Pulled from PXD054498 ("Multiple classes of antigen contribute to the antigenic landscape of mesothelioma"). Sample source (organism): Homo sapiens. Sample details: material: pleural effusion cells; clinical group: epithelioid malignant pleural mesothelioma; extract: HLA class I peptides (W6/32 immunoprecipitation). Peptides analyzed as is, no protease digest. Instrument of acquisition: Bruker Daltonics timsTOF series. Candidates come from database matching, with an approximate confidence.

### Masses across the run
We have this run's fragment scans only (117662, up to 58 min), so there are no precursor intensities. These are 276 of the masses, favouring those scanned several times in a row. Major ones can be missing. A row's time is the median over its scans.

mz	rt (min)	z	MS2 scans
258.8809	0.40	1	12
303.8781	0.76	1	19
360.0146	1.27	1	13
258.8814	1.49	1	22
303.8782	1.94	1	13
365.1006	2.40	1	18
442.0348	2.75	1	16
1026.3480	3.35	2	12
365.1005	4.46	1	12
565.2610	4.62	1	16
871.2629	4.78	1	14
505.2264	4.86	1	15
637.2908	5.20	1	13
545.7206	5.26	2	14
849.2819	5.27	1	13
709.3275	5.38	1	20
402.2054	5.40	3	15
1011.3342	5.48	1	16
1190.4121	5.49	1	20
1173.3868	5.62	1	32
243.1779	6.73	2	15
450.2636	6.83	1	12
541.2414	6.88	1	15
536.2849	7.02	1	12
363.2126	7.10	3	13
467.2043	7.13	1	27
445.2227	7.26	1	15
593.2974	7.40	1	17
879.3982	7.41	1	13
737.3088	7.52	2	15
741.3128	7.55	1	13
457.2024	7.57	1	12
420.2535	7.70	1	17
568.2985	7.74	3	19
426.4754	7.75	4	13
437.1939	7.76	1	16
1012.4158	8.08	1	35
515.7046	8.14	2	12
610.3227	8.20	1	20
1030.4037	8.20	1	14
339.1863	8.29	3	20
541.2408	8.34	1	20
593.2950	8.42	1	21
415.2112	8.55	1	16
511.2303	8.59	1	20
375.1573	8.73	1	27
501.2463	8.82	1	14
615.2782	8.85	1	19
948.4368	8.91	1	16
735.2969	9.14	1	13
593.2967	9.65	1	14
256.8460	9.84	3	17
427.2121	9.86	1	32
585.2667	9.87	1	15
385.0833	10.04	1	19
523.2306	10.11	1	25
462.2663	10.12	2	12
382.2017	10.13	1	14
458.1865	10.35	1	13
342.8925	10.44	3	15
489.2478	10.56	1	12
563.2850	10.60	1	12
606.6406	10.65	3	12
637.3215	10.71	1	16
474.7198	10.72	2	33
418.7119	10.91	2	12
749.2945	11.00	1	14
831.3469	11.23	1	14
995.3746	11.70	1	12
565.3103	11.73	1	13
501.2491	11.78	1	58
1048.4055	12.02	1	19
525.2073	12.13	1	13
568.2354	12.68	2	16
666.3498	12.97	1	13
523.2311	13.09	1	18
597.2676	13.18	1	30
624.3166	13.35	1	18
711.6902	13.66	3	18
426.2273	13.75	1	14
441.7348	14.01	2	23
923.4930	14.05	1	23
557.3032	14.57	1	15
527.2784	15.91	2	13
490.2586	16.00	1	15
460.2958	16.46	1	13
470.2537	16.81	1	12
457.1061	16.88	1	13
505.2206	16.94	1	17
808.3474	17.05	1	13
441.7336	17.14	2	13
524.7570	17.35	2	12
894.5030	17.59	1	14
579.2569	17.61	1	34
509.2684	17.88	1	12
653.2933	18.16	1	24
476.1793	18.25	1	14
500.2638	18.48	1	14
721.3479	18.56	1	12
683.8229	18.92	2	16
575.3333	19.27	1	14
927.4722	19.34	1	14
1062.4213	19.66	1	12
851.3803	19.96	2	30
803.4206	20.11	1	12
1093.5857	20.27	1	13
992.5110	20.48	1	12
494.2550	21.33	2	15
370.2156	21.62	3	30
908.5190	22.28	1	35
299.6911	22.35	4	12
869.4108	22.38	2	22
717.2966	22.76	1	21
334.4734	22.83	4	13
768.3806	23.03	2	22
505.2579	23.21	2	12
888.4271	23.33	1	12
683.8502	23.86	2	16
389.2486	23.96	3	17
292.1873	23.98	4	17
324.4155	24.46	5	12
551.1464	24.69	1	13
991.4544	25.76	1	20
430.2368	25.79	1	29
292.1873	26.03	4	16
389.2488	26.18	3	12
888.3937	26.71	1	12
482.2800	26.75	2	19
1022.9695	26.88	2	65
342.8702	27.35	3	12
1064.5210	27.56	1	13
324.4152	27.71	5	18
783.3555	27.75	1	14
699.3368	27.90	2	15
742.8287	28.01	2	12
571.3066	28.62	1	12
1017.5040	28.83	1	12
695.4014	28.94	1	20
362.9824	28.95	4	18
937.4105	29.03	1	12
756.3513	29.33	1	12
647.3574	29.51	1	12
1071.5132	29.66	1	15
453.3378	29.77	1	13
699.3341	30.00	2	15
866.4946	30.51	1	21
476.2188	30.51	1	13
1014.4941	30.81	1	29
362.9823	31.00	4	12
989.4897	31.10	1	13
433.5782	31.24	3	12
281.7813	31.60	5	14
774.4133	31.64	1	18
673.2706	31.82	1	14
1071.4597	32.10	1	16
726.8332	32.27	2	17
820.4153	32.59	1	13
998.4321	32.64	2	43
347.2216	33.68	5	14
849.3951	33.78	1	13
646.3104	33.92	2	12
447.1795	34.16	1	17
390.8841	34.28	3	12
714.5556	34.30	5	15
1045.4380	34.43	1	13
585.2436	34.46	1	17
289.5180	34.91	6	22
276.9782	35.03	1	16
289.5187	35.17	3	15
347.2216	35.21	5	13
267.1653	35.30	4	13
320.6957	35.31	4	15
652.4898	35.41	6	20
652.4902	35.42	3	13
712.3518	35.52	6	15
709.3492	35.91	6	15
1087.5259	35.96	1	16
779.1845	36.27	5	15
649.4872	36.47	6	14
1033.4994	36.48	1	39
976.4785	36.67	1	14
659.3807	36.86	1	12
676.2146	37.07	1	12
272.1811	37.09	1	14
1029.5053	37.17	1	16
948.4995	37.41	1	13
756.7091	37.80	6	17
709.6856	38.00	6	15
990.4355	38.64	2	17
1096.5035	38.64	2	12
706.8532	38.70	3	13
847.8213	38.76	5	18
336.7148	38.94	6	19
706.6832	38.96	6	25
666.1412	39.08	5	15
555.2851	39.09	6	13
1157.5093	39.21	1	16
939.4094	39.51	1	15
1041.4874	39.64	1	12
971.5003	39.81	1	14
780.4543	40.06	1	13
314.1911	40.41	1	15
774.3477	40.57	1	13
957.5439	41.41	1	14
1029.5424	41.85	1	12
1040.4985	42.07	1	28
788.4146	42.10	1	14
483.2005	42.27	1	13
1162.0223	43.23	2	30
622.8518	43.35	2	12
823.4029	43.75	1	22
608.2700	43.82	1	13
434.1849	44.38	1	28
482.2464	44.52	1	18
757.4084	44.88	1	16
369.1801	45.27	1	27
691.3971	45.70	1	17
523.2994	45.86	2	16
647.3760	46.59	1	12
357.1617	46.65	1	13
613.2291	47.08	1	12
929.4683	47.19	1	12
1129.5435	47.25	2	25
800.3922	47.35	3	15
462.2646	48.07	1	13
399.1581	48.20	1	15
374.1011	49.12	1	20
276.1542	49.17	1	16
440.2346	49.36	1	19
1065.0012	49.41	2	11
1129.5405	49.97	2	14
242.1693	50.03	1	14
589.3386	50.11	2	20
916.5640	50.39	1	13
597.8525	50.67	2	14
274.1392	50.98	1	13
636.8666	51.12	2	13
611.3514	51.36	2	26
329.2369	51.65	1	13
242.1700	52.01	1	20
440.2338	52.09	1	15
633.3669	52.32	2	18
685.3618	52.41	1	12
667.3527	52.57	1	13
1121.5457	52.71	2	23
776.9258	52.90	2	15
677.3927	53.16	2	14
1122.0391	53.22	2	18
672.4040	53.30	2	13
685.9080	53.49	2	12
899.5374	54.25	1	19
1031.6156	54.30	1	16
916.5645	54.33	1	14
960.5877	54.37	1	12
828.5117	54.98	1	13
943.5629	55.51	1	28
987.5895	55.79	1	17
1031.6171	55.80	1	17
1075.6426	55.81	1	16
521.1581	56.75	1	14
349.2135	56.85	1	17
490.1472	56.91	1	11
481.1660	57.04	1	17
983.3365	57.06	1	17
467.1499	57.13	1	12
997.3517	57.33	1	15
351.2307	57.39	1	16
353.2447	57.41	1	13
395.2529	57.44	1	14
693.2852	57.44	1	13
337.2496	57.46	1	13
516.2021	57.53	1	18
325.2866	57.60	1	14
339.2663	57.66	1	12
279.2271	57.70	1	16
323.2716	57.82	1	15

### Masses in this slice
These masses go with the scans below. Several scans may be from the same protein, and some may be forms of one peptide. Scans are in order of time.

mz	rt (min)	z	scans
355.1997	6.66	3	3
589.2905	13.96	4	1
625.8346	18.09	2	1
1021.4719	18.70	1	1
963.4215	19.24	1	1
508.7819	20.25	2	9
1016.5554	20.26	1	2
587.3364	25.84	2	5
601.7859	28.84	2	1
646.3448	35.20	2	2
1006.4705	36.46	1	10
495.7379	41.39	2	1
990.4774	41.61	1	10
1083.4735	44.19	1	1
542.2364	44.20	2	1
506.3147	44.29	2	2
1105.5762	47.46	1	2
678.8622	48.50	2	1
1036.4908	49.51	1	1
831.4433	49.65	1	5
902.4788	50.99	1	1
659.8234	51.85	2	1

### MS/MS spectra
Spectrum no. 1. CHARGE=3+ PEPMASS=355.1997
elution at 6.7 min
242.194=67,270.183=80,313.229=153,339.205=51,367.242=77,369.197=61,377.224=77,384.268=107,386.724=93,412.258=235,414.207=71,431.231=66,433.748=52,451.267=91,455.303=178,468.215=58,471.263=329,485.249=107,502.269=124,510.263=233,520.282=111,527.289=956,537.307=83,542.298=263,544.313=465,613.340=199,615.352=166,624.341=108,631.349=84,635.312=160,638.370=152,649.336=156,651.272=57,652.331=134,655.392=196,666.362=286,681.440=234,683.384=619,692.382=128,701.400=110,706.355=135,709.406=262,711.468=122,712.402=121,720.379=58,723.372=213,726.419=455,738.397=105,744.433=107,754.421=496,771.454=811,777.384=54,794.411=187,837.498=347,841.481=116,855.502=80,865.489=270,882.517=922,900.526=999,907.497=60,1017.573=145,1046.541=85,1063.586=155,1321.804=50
Matches:
  RLAADRAKY 0.99
From: Protein FAM110C (FAM110C, Q1W6H9)
Ion assignments: 537.307 (y4), 652.331 (y5 +D), 723.372 (y6 +A), 794.411 (y7 +A), 907.497 (y8 +L), 270.183 (b2 +RL), 412.258 (b4 +AA), 527.289 (b5 +D), 683.384 (b6 +R), 754.421 (b7 +A), 882.517 (b8 +K), 520.282 (y4-NH3), 635.312 (y5-NH3), 706.355 (y6-NH3), 777.384 (y7-NH3), 510.263 (b5-NH3), 666.362 (b6-NH3), 369.197 (b7-NH3 2+), 865.489 (b8-NH3), 242.194 (a2), 313.229 (a3), 384.268 (a4), 655.392 (a6), 726.419 (a7), 1063.586 (precursor), 414.207 (AADR internal), 471.263 (DRAK internal)

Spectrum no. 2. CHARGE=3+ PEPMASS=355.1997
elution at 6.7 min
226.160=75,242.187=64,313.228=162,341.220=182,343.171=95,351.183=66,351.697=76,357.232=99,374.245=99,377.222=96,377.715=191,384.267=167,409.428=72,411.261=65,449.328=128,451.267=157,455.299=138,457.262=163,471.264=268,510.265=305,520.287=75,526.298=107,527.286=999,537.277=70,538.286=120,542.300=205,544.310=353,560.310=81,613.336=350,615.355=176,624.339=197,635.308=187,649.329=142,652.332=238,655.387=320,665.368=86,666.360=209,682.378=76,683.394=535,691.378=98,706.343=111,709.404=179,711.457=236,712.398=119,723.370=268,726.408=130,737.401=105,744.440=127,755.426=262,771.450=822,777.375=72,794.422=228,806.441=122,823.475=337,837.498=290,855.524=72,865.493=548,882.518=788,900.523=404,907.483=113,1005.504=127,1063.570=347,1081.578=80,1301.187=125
The same precursor as scan 1 and at about the same time. Shared peaks include that scan's b5, b6, b8, y5, y6 and y8.
Matches:
  RLAADRAKY 0.99
From: Protein FAM110C (FAM110C, Q1W6H9)
Ion assignments: 652.332 (y5), 723.370 (y6 +A), 907.483 (y8 +LA), 341.220 (b3 +RLA), 527.286 (b5 +AD), 683.394 (b6 +R), 377.715 (b7 2+ +A), 882.518 (b8 +K), 520.287 (y4-NH3), 635.308 (y5-NH3), 706.343 (y6-NH3), 777.375 (y7-NH3), 510.265 (b5-NH3), 665.368 (b6-H2O), 666.360 (b6-NH3), 737.401 (b7-NH3), 865.493 (b8-NH3), 313.228 (a3), 655.387 (a6), 343.171 (ADR internal), 471.264 (DRAK internal)

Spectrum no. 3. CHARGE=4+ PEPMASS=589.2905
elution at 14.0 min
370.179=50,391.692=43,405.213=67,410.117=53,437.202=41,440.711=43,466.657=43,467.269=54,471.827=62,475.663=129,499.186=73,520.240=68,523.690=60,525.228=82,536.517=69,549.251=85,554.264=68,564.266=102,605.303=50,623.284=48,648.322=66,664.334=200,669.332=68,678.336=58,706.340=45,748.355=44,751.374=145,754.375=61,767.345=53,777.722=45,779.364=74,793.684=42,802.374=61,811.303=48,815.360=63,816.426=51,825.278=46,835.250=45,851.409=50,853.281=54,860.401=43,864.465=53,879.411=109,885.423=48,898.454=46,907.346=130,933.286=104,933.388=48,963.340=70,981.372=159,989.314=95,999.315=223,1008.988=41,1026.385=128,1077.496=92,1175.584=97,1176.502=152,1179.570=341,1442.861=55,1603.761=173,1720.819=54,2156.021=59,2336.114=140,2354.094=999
Matches: no confident match

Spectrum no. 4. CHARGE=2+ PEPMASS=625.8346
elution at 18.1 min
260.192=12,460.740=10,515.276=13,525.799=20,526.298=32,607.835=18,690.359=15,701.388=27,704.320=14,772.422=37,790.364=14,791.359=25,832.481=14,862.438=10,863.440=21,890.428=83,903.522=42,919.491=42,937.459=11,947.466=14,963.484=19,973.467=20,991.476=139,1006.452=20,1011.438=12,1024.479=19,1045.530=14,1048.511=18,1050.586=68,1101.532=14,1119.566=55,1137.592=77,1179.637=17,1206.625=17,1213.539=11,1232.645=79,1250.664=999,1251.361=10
Matches:
  AEFAERSVTKL 0.99
From: Tropomyosin alpha-1 chain (TPM1, P09493)
Ion assignments: 260.192 (y2 +KL), 832.481 (y7), 903.522 (y8 +A), 1050.586 (y9 +F), 525.799 (y9 2+), 1179.637 (y10 +E), 704.320 (b6), 791.359 (b7 +S), 890.428 (b8 +V), 991.476 (b9 +T), 1119.566 (b10 +K), 973.467 (b9-H2O), 862.438 (a8), 963.484 (a9), 1250.664 (precursor)

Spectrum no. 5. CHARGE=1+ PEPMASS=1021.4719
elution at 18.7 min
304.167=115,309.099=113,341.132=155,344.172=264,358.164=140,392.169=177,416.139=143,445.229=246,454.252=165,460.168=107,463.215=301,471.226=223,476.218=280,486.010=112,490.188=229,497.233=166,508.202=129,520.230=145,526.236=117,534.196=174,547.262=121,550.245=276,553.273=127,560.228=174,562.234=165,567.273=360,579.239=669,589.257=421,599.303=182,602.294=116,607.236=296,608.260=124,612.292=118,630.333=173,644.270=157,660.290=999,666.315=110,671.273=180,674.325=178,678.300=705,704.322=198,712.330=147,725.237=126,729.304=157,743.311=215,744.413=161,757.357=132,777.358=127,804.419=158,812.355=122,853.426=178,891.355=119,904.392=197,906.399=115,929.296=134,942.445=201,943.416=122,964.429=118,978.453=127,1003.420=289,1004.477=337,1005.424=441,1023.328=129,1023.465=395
Matches:
  YEVASQPEV 0.99
From: Y+L amino acid transporter 1 (SLC7A7, Q9UM01)
Ion assignments: 344.172 (y3 +PEV), 392.169 (b3 +YEV), 463.215 (b4 +A), 550.245 (b5 +S), 678.300 (b6 +Q), 904.392 (b8 +PE), 612.292 (y6-H2O), 712.330 (y7-NH3), 660.290 (b6-H2O), 757.357 (b7-H2O), 1004.477 (precursor-NH3)

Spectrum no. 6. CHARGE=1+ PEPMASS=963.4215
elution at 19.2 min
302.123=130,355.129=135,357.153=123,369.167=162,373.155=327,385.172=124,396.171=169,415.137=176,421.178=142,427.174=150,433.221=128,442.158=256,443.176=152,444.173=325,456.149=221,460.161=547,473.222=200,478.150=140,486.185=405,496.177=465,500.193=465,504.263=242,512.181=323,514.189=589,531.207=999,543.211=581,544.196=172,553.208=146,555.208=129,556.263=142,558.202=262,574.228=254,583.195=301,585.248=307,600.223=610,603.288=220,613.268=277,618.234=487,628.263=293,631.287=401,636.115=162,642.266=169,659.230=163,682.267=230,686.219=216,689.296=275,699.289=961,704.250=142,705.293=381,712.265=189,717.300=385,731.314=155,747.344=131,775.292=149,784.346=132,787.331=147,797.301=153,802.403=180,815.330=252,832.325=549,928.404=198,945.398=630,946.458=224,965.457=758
Matches:
  SEDQASVDL 0.99
From: Cysteine-rich protein 2-binding protein (KAT14, Q9H8E8)
Ion assignments: 433.221 (y4), 504.263 (y5 +A), 747.344 (y7 +DQ), 460.161 (b4), 531.207 (b5 +A), 618.234 (b6 +S), 717.300 (b7 +V), 832.325 (b8 +D), 442.158 (b4-H2O), 600.223 (b6-H2O), 699.289 (b7-H2O), 689.296 (a7), 945.398 (precursor-H2O), 444.173 (EDQA internal)

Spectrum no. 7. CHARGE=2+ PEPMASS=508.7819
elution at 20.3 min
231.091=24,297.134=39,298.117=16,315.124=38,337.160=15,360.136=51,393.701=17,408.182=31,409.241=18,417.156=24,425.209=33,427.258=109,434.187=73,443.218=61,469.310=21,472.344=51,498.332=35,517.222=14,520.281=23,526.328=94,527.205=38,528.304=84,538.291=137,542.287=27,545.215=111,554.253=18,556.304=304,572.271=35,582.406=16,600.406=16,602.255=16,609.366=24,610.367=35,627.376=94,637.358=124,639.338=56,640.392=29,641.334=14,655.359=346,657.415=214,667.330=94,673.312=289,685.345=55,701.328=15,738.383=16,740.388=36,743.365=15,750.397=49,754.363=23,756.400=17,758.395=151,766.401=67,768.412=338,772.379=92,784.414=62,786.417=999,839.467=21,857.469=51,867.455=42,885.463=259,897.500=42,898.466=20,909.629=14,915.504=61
Matches:
  TEEGQKIVL 0.99
From: Quinone oxidoreductase (CRYZ, Q08257)
Ion assignments: 472.344 (y4), 600.406 (y5 +Q), 657.415 (y6 +G), 915.504 (y8 +EE), 231.091 (b2 +TE), 360.136 (b3 +E), 417.156 (b4 +G), 545.215 (b5 +Q), 673.312 (b6 +K), 337.160 (b6 2+), 393.701 (b7 2+ +I), 885.463 (b8 +V), 640.392 (y6-NH3), 897.500 (y8-H2O), 898.466 (y8-NH3), 527.205 (b5-H2O), 867.455 (b8-H2O), 517.222 (a5), 857.469 (a8), 315.124 (EGQ internal), 427.258 (GQKI internal), 443.218 (EGQK internal), 469.310 (QKIV internal)

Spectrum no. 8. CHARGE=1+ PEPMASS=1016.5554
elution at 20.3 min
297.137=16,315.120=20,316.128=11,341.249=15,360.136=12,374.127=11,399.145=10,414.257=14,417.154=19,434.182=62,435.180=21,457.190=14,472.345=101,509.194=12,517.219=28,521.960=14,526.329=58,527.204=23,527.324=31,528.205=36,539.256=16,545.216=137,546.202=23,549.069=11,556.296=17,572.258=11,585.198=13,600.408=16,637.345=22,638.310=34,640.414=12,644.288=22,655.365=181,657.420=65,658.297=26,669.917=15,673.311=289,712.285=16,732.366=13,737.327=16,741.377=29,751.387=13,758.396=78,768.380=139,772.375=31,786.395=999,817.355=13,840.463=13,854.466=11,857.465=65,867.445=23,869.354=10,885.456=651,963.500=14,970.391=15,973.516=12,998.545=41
Same neutral mass as scan 7, in a different charge state and at about the same time. The peaks in common include scan 7's b3, b4, b5, b6, b8, y4, y5 and y6.
Matches:
  TEEGQKIVL 0.99
From: Quinone oxidoreductase (CRYZ, Q08257)
Ion assignments: 472.345 (y4), 600.408 (y5 +Q), 657.420 (y6 +G), 360.136 (b3 +TEE), 417.154 (b4 +G), 545.216 (b5 +Q), 673.311 (b6 +K), 786.395 (b7 +I), 885.456 (b8 +V), 399.145 (b4-H2O), 527.204 (b5-H2O), 768.380 (b7-H2O), 867.445 (b8-H2O), 517.219 (a5), 758.396 (a7), 857.465 (a8), 998.545 (precursor-H2O), 341.249 (KIV internal)

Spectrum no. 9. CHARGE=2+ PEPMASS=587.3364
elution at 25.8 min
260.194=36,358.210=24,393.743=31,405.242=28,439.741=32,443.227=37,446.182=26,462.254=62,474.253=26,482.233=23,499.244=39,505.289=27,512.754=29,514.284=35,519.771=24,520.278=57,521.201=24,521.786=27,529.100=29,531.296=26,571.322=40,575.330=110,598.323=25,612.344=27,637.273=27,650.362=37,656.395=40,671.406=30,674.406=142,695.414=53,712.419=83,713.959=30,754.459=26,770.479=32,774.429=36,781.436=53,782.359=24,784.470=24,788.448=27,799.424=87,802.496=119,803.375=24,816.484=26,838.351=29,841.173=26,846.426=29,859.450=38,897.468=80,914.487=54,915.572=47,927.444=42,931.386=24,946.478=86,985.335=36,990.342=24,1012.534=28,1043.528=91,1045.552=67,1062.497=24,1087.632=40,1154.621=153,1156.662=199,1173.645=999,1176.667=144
Matches:
  EEIKVLSDKL 0.99
From: Tropomyosin alpha-1 chain (TPM1, P09493)
Ion assignments: 260.194 (y2 +KL), 462.254 (y4 +SD), 575.330 (y5 +L), 674.406 (y6 +V), 802.496 (y7 +K), 915.572 (y8 +I), 712.419 (b6), 799.424 (b7 +S), 914.487 (b8 +D), 521.786 (b9 2+ +K), 656.395 (y6-H2O), 784.470 (y7-H2O), 514.284 (y9-NH3 2+), 781.436 (b7-H2O), 897.468 (b8-NH3)

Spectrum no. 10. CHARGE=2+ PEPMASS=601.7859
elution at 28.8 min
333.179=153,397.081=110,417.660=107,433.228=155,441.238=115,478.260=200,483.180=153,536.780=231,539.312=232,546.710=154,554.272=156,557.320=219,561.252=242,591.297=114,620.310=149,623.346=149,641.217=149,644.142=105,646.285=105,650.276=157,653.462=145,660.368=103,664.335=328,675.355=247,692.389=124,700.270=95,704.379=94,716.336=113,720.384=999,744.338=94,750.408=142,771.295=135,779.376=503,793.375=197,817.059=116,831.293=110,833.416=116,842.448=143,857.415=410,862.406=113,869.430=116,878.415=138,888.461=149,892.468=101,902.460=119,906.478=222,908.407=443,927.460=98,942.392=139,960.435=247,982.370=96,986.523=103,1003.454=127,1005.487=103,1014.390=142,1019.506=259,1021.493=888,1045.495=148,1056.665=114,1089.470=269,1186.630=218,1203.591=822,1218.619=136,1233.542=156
Matches:
  LEKSVYWDY 0.99
From: Small G protein signaling modulator 2 (SGSM2, O43147)
Ion assignments: 483.180 (y3 +WDY), 960.435 (y7), 1089.470 (y8 +E), 557.320 (b5), 720.384 (b6 +Y), 906.478 (b7 +W), 1021.493 (b8 +D), 441.238 (b4-NH3), 539.312 (b5-H2O), 888.461 (b7-H2O), 1003.454 (b8-H2O), 692.389 (a6), 478.260 (KSVY internal)

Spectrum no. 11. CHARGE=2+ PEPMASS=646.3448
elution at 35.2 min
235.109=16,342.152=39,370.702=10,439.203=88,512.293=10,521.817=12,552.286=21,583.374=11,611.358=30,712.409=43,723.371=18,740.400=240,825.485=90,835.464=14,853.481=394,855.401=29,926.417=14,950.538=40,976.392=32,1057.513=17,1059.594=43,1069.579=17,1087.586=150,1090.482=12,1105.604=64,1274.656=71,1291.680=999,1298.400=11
Matches:
  RLNQVELPHW 0.99
From: Phosphatidylserine decarboxylase proenzyme, mitochondrial (PISD, Q9UG56)
Ion assignments: 342.152 (y2 +HW), 439.203 (y3 +P), 552.286 (y4 +L), 512.293 (b4), 611.358 (b5 +V), 740.400 (b6 +E), 370.702 (b6 2+), 853.481 (b7 +L), 950.538 (b8 +P), 1087.586 (b9 +H), 723.371 (b6-NH3), 835.464 (b7-H2O), 1069.579 (b9-H2O), 712.409 (a6), 825.485 (a7), 1059.594 (a9), 1291.680 (precursor)

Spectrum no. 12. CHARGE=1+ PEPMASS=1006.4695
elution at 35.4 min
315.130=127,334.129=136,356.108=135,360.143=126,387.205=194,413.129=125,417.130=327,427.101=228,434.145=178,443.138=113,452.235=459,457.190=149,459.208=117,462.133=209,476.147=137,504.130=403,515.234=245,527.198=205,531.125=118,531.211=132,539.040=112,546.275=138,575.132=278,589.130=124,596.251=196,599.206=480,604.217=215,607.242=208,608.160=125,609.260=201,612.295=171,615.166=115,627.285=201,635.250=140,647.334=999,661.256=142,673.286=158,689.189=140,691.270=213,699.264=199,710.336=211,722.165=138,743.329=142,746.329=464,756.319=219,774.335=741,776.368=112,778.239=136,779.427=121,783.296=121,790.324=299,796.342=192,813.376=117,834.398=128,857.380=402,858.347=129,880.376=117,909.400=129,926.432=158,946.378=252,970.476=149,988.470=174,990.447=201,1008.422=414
Matches:
  TEEPM(+15.99)GITL 0.99
From: 55 kDa erythrocyte membrane protein (MPP1, Q00013)
Ion assignments: 647.334 (y6), 776.368 (y7 +E), 360.143 (b3 +TEE), 457.190 (b4 +P), 604.217 (b5 +M(+15.99)), 661.256 (b6 +G), 774.335 (b7 +I), 710.336 (b7-CH4SO), 756.319 (b7-H2O), 857.380 (b8-H2O), 746.329 (a7), 988.470 (precursor-H2O)

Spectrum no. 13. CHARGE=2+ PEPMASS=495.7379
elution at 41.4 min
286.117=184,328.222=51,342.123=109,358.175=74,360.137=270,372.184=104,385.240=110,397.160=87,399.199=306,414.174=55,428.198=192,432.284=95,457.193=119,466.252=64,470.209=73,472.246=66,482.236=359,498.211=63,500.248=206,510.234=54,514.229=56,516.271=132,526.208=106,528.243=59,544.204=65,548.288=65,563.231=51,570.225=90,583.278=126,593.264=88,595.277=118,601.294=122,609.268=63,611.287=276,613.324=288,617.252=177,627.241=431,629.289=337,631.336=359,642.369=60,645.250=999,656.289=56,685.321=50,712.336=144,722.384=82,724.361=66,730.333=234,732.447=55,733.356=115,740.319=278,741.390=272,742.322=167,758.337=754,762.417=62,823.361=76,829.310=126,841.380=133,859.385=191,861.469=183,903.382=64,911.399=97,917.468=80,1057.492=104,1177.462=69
Against scan 12, this peptide measures about 16.00 Da lighter. Shared peaks include scan 12's b3 and b4. Moved by the same mass: scan 12's b6 to 645.250, b7 to 758.337, y6 to 631.336.
Matches:
  TEEPMGITL 0.99
From: 55 kDa erythrocyte membrane protein (MPP1, Q00013)
Ion assignments: 631.336 (y6), 360.137 (b3 +TEE), 457.193 (b4 +P), 645.250 (b6 +MG), 758.337 (b7 +I), 859.385 (b8 +T), 328.222 (y3-H2O), 385.240 (y4-H2O), 516.271 (y5-H2O), 613.324 (y6-H2O), 342.123 (b3-H2O), 570.225 (b5-H2O), 627.241 (b6-H2O), 740.319 (b7-H2O), 841.380 (b8-H2O), 617.252 (a6), 730.333 (a7), 286.117 (PMG internal), 399.199 (PMGI internal), 500.248 (PMGIT internal)

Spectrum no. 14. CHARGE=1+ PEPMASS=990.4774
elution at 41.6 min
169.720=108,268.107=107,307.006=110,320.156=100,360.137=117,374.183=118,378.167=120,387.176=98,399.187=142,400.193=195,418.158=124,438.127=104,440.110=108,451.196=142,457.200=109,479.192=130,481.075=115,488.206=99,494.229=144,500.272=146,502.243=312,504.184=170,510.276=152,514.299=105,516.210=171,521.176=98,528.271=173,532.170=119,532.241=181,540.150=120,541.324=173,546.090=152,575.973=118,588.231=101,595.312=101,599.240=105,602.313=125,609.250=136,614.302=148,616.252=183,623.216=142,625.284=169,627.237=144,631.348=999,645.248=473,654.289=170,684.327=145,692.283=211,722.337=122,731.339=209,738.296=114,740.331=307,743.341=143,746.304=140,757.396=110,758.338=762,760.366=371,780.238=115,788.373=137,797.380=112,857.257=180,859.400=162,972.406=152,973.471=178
The same neutral mass as scan 13, at another charge and at about the same time. The peaks in common include scan 13's b3, b4, b6, b7, b8 and y6.
Matches:
  TEEPMGITL 0.99
From: 55 kDa erythrocyte membrane protein (MPP1, Q00013)
Ion assignments: 631.348 (y6), 760.366 (y7 +E), 360.137 (b3 +TEE), 457.200 (b4 +P), 588.231 (b5 +M), 645.248 (b6 +G), 758.338 (b7 +I), 859.400 (b8 +T), 627.237 (b6-H2O), 740.331 (b7-H2O), 973.471 (precursor-NH3)

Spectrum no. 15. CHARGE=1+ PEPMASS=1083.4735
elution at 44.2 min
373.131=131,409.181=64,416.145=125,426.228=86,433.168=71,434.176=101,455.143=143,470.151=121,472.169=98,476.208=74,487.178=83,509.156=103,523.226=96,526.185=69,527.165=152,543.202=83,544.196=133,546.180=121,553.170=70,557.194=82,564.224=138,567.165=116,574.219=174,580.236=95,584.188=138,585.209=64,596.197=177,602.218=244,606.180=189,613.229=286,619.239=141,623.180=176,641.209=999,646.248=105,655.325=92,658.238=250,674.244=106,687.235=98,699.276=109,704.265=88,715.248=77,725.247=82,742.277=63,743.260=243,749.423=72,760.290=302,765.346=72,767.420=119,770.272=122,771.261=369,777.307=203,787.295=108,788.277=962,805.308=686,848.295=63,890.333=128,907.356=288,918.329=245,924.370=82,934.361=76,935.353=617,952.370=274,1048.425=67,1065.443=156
Matches:
  GEDAGNNFFL 0.99
From: NEDD8-activating enzyme E1 regulatory subunit (NAE1, Q13564)
Ion assignments: 426.228 (y3 +FFL), 373.131 (b4), 544.196 (b6 +GN), 658.238 (b7 +N), 805.308 (b8 +F), 952.370 (b9 +F), 765.346 (y7-NH3), 526.185 (b6-H2O), 527.165 (b6-NH3), 641.209 (b7-NH3), 787.295 (b8-H2O), 788.277 (b8-NH3), 934.361 (b9-H2O), 935.353 (b9-NH3), 777.307 (a8), 924.370 (a9), 1065.443 (precursor-H2O), 409.181 (NFF internal), 523.226 (NNFF internal)

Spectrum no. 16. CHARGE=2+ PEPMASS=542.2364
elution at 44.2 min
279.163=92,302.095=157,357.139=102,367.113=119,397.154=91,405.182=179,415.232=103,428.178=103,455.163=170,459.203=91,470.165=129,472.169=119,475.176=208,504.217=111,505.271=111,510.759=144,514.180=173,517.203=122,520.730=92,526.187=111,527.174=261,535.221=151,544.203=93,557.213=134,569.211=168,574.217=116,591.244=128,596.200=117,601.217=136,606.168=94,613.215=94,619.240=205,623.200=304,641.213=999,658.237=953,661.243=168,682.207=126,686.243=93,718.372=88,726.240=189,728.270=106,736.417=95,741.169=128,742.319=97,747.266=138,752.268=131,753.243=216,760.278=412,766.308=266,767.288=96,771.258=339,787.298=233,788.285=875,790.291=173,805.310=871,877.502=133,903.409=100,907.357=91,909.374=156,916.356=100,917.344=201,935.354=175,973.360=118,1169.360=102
Same neutral mass as scan 15, in a different charge state and at about the same time. Shared peaks include that scan's b6, b7 and b8.
Matches:
  GEDAGNNFFL 0.90
From: NEDD8-activating enzyme E1 regulatory subunit (NAE1, Q13564)
Ion assignments: 279.163 (y2 +FL), 302.095 (b3 +GED), 544.203 (b6 +AGN), 658.237 (b7 +N), 805.310 (b8 +F), 526.187 (b6-H2O), 527.174 (b6-NH3), 641.213 (b7-NH3), 787.298 (b8-H2O), 788.285 (b8-NH3), 935.354 (b9-NH3)

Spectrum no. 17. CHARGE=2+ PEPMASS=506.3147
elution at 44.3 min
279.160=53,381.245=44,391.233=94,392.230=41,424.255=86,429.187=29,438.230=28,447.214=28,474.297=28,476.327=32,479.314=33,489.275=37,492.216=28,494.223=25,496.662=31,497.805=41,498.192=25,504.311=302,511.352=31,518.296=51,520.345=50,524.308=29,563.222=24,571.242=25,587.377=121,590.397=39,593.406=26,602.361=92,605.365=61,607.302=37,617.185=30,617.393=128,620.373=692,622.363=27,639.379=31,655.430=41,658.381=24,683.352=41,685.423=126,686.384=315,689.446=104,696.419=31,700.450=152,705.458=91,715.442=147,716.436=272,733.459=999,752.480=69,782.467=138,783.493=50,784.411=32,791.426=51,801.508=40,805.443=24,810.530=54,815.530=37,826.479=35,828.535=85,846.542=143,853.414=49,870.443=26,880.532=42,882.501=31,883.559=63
Matches:
  KTPPPVLIF 0.99
From: Probable ATP-dependent RNA helicase DDX41 (DDX41, Q9UJV9)
Ion assignments: 685.423 (y6), 782.467 (y7 +P), 424.255 (b4), 620.373 (b6 +PV), 733.459 (b7 +L), 846.542 (b8 +I), 602.361 (b6-H2O), 715.442 (b7-H2O), 716.436 (b7-NH3), 828.535 (b8-H2O), 705.458 (a7), 497.805 (precursor-NH3 2+), 391.233 (PPPV internal), 504.311 (PPPVL internal), 520.345 (PPVLI internal), 617.393 (PPPVLI internal), 392.230 (PPPV internal iso1)

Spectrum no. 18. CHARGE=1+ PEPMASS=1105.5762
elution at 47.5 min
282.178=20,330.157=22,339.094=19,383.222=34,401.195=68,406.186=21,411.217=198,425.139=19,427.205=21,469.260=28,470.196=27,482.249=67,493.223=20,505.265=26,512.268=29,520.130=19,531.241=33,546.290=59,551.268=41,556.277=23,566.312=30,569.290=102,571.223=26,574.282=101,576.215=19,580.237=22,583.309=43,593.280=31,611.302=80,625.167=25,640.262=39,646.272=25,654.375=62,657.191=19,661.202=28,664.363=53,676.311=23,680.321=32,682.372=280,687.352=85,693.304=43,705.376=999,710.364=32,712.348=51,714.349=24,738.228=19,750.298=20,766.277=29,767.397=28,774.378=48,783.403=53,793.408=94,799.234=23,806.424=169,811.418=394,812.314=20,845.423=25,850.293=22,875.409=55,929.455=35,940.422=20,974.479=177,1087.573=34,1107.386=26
Matches:
  AEVTPALEYL 0.99
From: Leucine-rich melanocyte differentiation-associated protein (LRMDA, Q9H2I8)
Ion assignments: 705.376 (y6), 806.424 (y7 +T), 569.290 (b6), 682.372 (b7 +L), 811.418 (b8 +E), 974.479 (b9 +Y), 664.363 (b7-H2O), 793.408 (b8-H2O), 654.375 (a7), 282.178 (PAL internal), 383.222 (TPAL internal), 411.217 (PALE internal), 574.282 (PALEY internal)

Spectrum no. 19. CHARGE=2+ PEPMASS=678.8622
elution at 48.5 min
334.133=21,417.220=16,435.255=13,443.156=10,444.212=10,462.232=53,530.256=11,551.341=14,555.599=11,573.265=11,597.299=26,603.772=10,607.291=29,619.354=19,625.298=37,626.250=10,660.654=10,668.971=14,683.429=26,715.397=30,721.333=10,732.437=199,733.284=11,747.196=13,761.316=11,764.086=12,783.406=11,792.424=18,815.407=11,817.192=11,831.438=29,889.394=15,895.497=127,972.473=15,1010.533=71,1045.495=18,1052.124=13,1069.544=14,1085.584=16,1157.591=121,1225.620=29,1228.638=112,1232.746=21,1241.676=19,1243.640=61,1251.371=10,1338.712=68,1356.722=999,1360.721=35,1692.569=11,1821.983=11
Matches:
  KAFDYPSLFRI 0.99
From: Zinc finger protein 627 (ZNF627, Q7L945)
Ion assignments: 435.255 (y3 +FRI), 732.437 (y6 +PSL), 895.497 (y7 +Y), 1010.533 (y8 +D), 1157.591 (y9 +F), 1228.638 (y10 +A), 462.232 (b4), 625.298 (b5 +Y), 1069.544 (b9), 1225.620 (b10 +R), 715.397 (y6-NH3), 444.212 (b4-H2O), 607.291 (b5-H2O), 597.299 (a5), 1356.722 (precursor), 334.133 (AFD internal)

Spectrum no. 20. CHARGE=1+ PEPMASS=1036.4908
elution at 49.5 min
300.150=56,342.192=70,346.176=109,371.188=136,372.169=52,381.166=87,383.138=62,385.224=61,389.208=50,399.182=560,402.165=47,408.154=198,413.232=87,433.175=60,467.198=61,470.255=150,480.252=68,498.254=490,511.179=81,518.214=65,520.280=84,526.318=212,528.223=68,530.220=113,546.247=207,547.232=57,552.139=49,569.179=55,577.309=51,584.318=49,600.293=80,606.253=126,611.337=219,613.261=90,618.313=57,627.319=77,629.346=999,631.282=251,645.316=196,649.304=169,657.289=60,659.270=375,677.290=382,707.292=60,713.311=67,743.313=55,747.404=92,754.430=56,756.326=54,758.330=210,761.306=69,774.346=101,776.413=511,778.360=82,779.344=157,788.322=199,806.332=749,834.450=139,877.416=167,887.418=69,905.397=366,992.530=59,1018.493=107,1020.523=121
Matches:
  MEFPTAEVL 0.99
From: Zinc finger SWIM domain-containing protein 1 (ZSWIM1, Q9BR11)
Ion assignments: 629.346 (y6), 776.413 (y7 +F), 408.154 (b3 +MEF), 606.253 (b5 +PT), 677.290 (b6 +A), 806.332 (b7 +E), 905.397 (b8 +V), 413.232 (y4-H2O), 611.337 (y6-H2O), 788.322 (b7-H2O), 649.304 (a6), 877.416 (a8), 1018.493 (precursor-H2O), 300.150 (AEV internal), 346.176 (FPT internal), 399.182 (PTAE internal), 498.254 (PTAEV internal)

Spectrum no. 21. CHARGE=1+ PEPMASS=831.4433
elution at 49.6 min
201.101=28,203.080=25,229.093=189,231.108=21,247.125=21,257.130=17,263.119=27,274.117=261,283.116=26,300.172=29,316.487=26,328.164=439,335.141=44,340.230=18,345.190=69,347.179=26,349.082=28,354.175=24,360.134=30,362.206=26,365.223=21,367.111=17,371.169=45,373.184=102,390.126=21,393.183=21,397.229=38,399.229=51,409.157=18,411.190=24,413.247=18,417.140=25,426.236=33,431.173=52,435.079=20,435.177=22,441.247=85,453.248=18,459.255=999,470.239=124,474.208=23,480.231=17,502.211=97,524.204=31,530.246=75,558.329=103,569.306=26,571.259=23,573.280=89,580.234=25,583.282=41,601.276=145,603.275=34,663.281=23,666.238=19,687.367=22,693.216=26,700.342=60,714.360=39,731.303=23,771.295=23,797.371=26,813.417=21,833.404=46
Matches:
  MAAVPMVL 0.99
From: Interferon alpha-inducible protein 27, mitochondrial (IFI27, P40305)
Ion assignments: 362.206 (y3 +MVL), 459.255 (y4 +P), 558.329 (y5 +V), 203.080 (b2 +MA), 274.117 (b3 +A), 373.184 (b4 +V), 470.239 (b5 +P), 601.276 (b6 +M), 700.342 (b7 +V), 441.247 (y4-H2O), 345.190 (a4), 573.280 (a6), 813.417 (precursor-H2O), 201.101 (PM-CO internal), 229.093 (PM internal), 328.164 (VPM internal)

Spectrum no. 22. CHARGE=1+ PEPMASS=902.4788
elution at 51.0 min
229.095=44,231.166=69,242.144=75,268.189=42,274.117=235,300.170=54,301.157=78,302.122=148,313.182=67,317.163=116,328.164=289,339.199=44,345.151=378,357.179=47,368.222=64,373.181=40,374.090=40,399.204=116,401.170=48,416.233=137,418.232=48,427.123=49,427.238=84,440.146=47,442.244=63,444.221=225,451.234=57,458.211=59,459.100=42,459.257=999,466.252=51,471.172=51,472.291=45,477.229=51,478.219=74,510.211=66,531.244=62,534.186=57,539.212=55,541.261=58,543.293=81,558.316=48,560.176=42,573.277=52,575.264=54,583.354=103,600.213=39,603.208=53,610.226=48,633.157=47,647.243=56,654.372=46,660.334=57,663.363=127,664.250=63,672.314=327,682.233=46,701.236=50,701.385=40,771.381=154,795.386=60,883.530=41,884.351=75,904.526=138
Relative to scan 21, the neutral mass is about 71.04 Da heavier. Recurring here: that scan's y4 and y5. Shifted by that mass: that scan's b2 to 274.117 (b3 here), b3 to 345.151 (b4 here), b4 to 444.221 (b5 here), b5 to 541.261 (b6 here), b6 to 672.314 (b7 here).
Matches:
  AMAAVPMVL 0.99
From: Interferon alpha-inducible protein 27, mitochondrial (IFI27, P40305)
Ion assignments: 231.166 (y2 +VL), 459.257 (y4 +PM), 558.316 (y5 +V), 274.117 (b3 +AMA), 345.151 (b4 +A), 444.221 (b5 +V), 541.261 (b6 +P), 672.314 (b7 +M), 771.381 (b8 +V), 317.163 (a4), 229.095 (PM internal), 242.144 (AAV internal), 328.164 (VPM internal), 339.199 (AAVP internal), 373.181 (MAAV internal), 399.204 (AVPM internal)

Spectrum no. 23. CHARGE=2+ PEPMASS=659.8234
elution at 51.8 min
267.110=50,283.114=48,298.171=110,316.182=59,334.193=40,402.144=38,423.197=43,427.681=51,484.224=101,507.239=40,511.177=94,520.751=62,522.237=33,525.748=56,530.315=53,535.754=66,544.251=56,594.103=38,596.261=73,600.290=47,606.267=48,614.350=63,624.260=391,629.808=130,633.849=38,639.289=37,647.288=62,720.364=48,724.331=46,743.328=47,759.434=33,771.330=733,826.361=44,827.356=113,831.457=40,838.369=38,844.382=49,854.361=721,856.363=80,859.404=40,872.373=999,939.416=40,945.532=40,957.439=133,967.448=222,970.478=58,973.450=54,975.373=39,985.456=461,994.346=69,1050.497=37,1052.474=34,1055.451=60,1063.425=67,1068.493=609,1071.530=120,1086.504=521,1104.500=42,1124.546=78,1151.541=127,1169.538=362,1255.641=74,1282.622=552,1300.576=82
Matches:
  HEDELFTLTTL 0.99
From: Galactocerebrosidase (GALC, P54803)
Ion assignments: 334.193 (y3 +TTL), 267.110 (b2 +HE), 511.177 (b4 +DE), 624.260 (b5 +L), 771.330 (b6 +F), 872.373 (b7 +T), 985.456 (b8 +L), 1086.504 (b9 +T), 316.182 (y3-H2O), 530.315 (y5-H2O), 854.361 (b7-H2O), 427.681 (b7-H2O 2+), 967.448 (b8-H2O), 484.224 (b8-H2O 2+), 1068.493 (b9-H2O), 1169.538 (b10-H2O), 596.261 (a5), 743.328 (a6), 844.382 (a7)

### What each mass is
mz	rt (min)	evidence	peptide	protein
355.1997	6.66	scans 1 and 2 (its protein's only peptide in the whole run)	RLAADRAKY	FAM110C (rests on one peptide)
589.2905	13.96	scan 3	unknown	-
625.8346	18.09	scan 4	AEFAERSVTKL	TPM1
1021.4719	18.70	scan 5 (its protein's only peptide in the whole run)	YEVASQPEV	SLC7A7 (rests on one peptide)
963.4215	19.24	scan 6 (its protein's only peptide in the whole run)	SEDQASVDL	KAT14 (rests on one peptide)
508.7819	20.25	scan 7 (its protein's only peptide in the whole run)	TEEGQKIVL	CRYZ (rests on one peptide)
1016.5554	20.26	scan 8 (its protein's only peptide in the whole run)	TEEGQKIVL	CRYZ (rests on one peptide)
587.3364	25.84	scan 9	EEIKVLSDKL	TPM1
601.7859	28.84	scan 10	LEKSVYWDY	SGSM2
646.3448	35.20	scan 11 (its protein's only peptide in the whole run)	RLNQVELPHW	PISD (rests on one peptide)
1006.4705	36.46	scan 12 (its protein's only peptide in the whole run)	TEEPM(+15.99)GITL	MPP1 (rests on one peptide)
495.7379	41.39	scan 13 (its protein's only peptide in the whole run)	TEEPMGITL	MPP1 (rests on one peptide)
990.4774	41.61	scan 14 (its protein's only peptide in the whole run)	TEEPMGITL	MPP1 (rests on one peptide)
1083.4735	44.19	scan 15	GEDAGNNFFL	NAE1
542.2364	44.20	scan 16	GEDAGNNFFL	NAE1
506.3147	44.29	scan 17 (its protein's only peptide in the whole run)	KTPPPVLIF	DDX41 (rests on one peptide)
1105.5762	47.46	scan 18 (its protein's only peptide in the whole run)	AEVTPALEYL	LRMDA (rests on one peptide)
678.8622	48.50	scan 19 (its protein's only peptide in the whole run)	KAFDYPSLFRI	ZNF627 (rests on one peptide)
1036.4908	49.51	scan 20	MEFPTAEVL	ZSWIM1
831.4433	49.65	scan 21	MAAVPMVL	IFI27
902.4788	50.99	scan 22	AMAAVPMVL	IFI27
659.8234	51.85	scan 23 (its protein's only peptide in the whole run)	HEDELFTLTTL	GALC (rests on one peptide)

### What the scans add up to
- Scans 4 and 9: 2 peptides of Tropomyosin alpha-1 chain (TPM1, P09493). These scans cover residues 223-232 and 239-249 of its 284 residues.
- Scans 21 and 22: 2 peptides of Interferon alpha-inducible protein 27, mitochondrial (IFI27, P40305). These scans cover residues 43-51 of its 122 residues.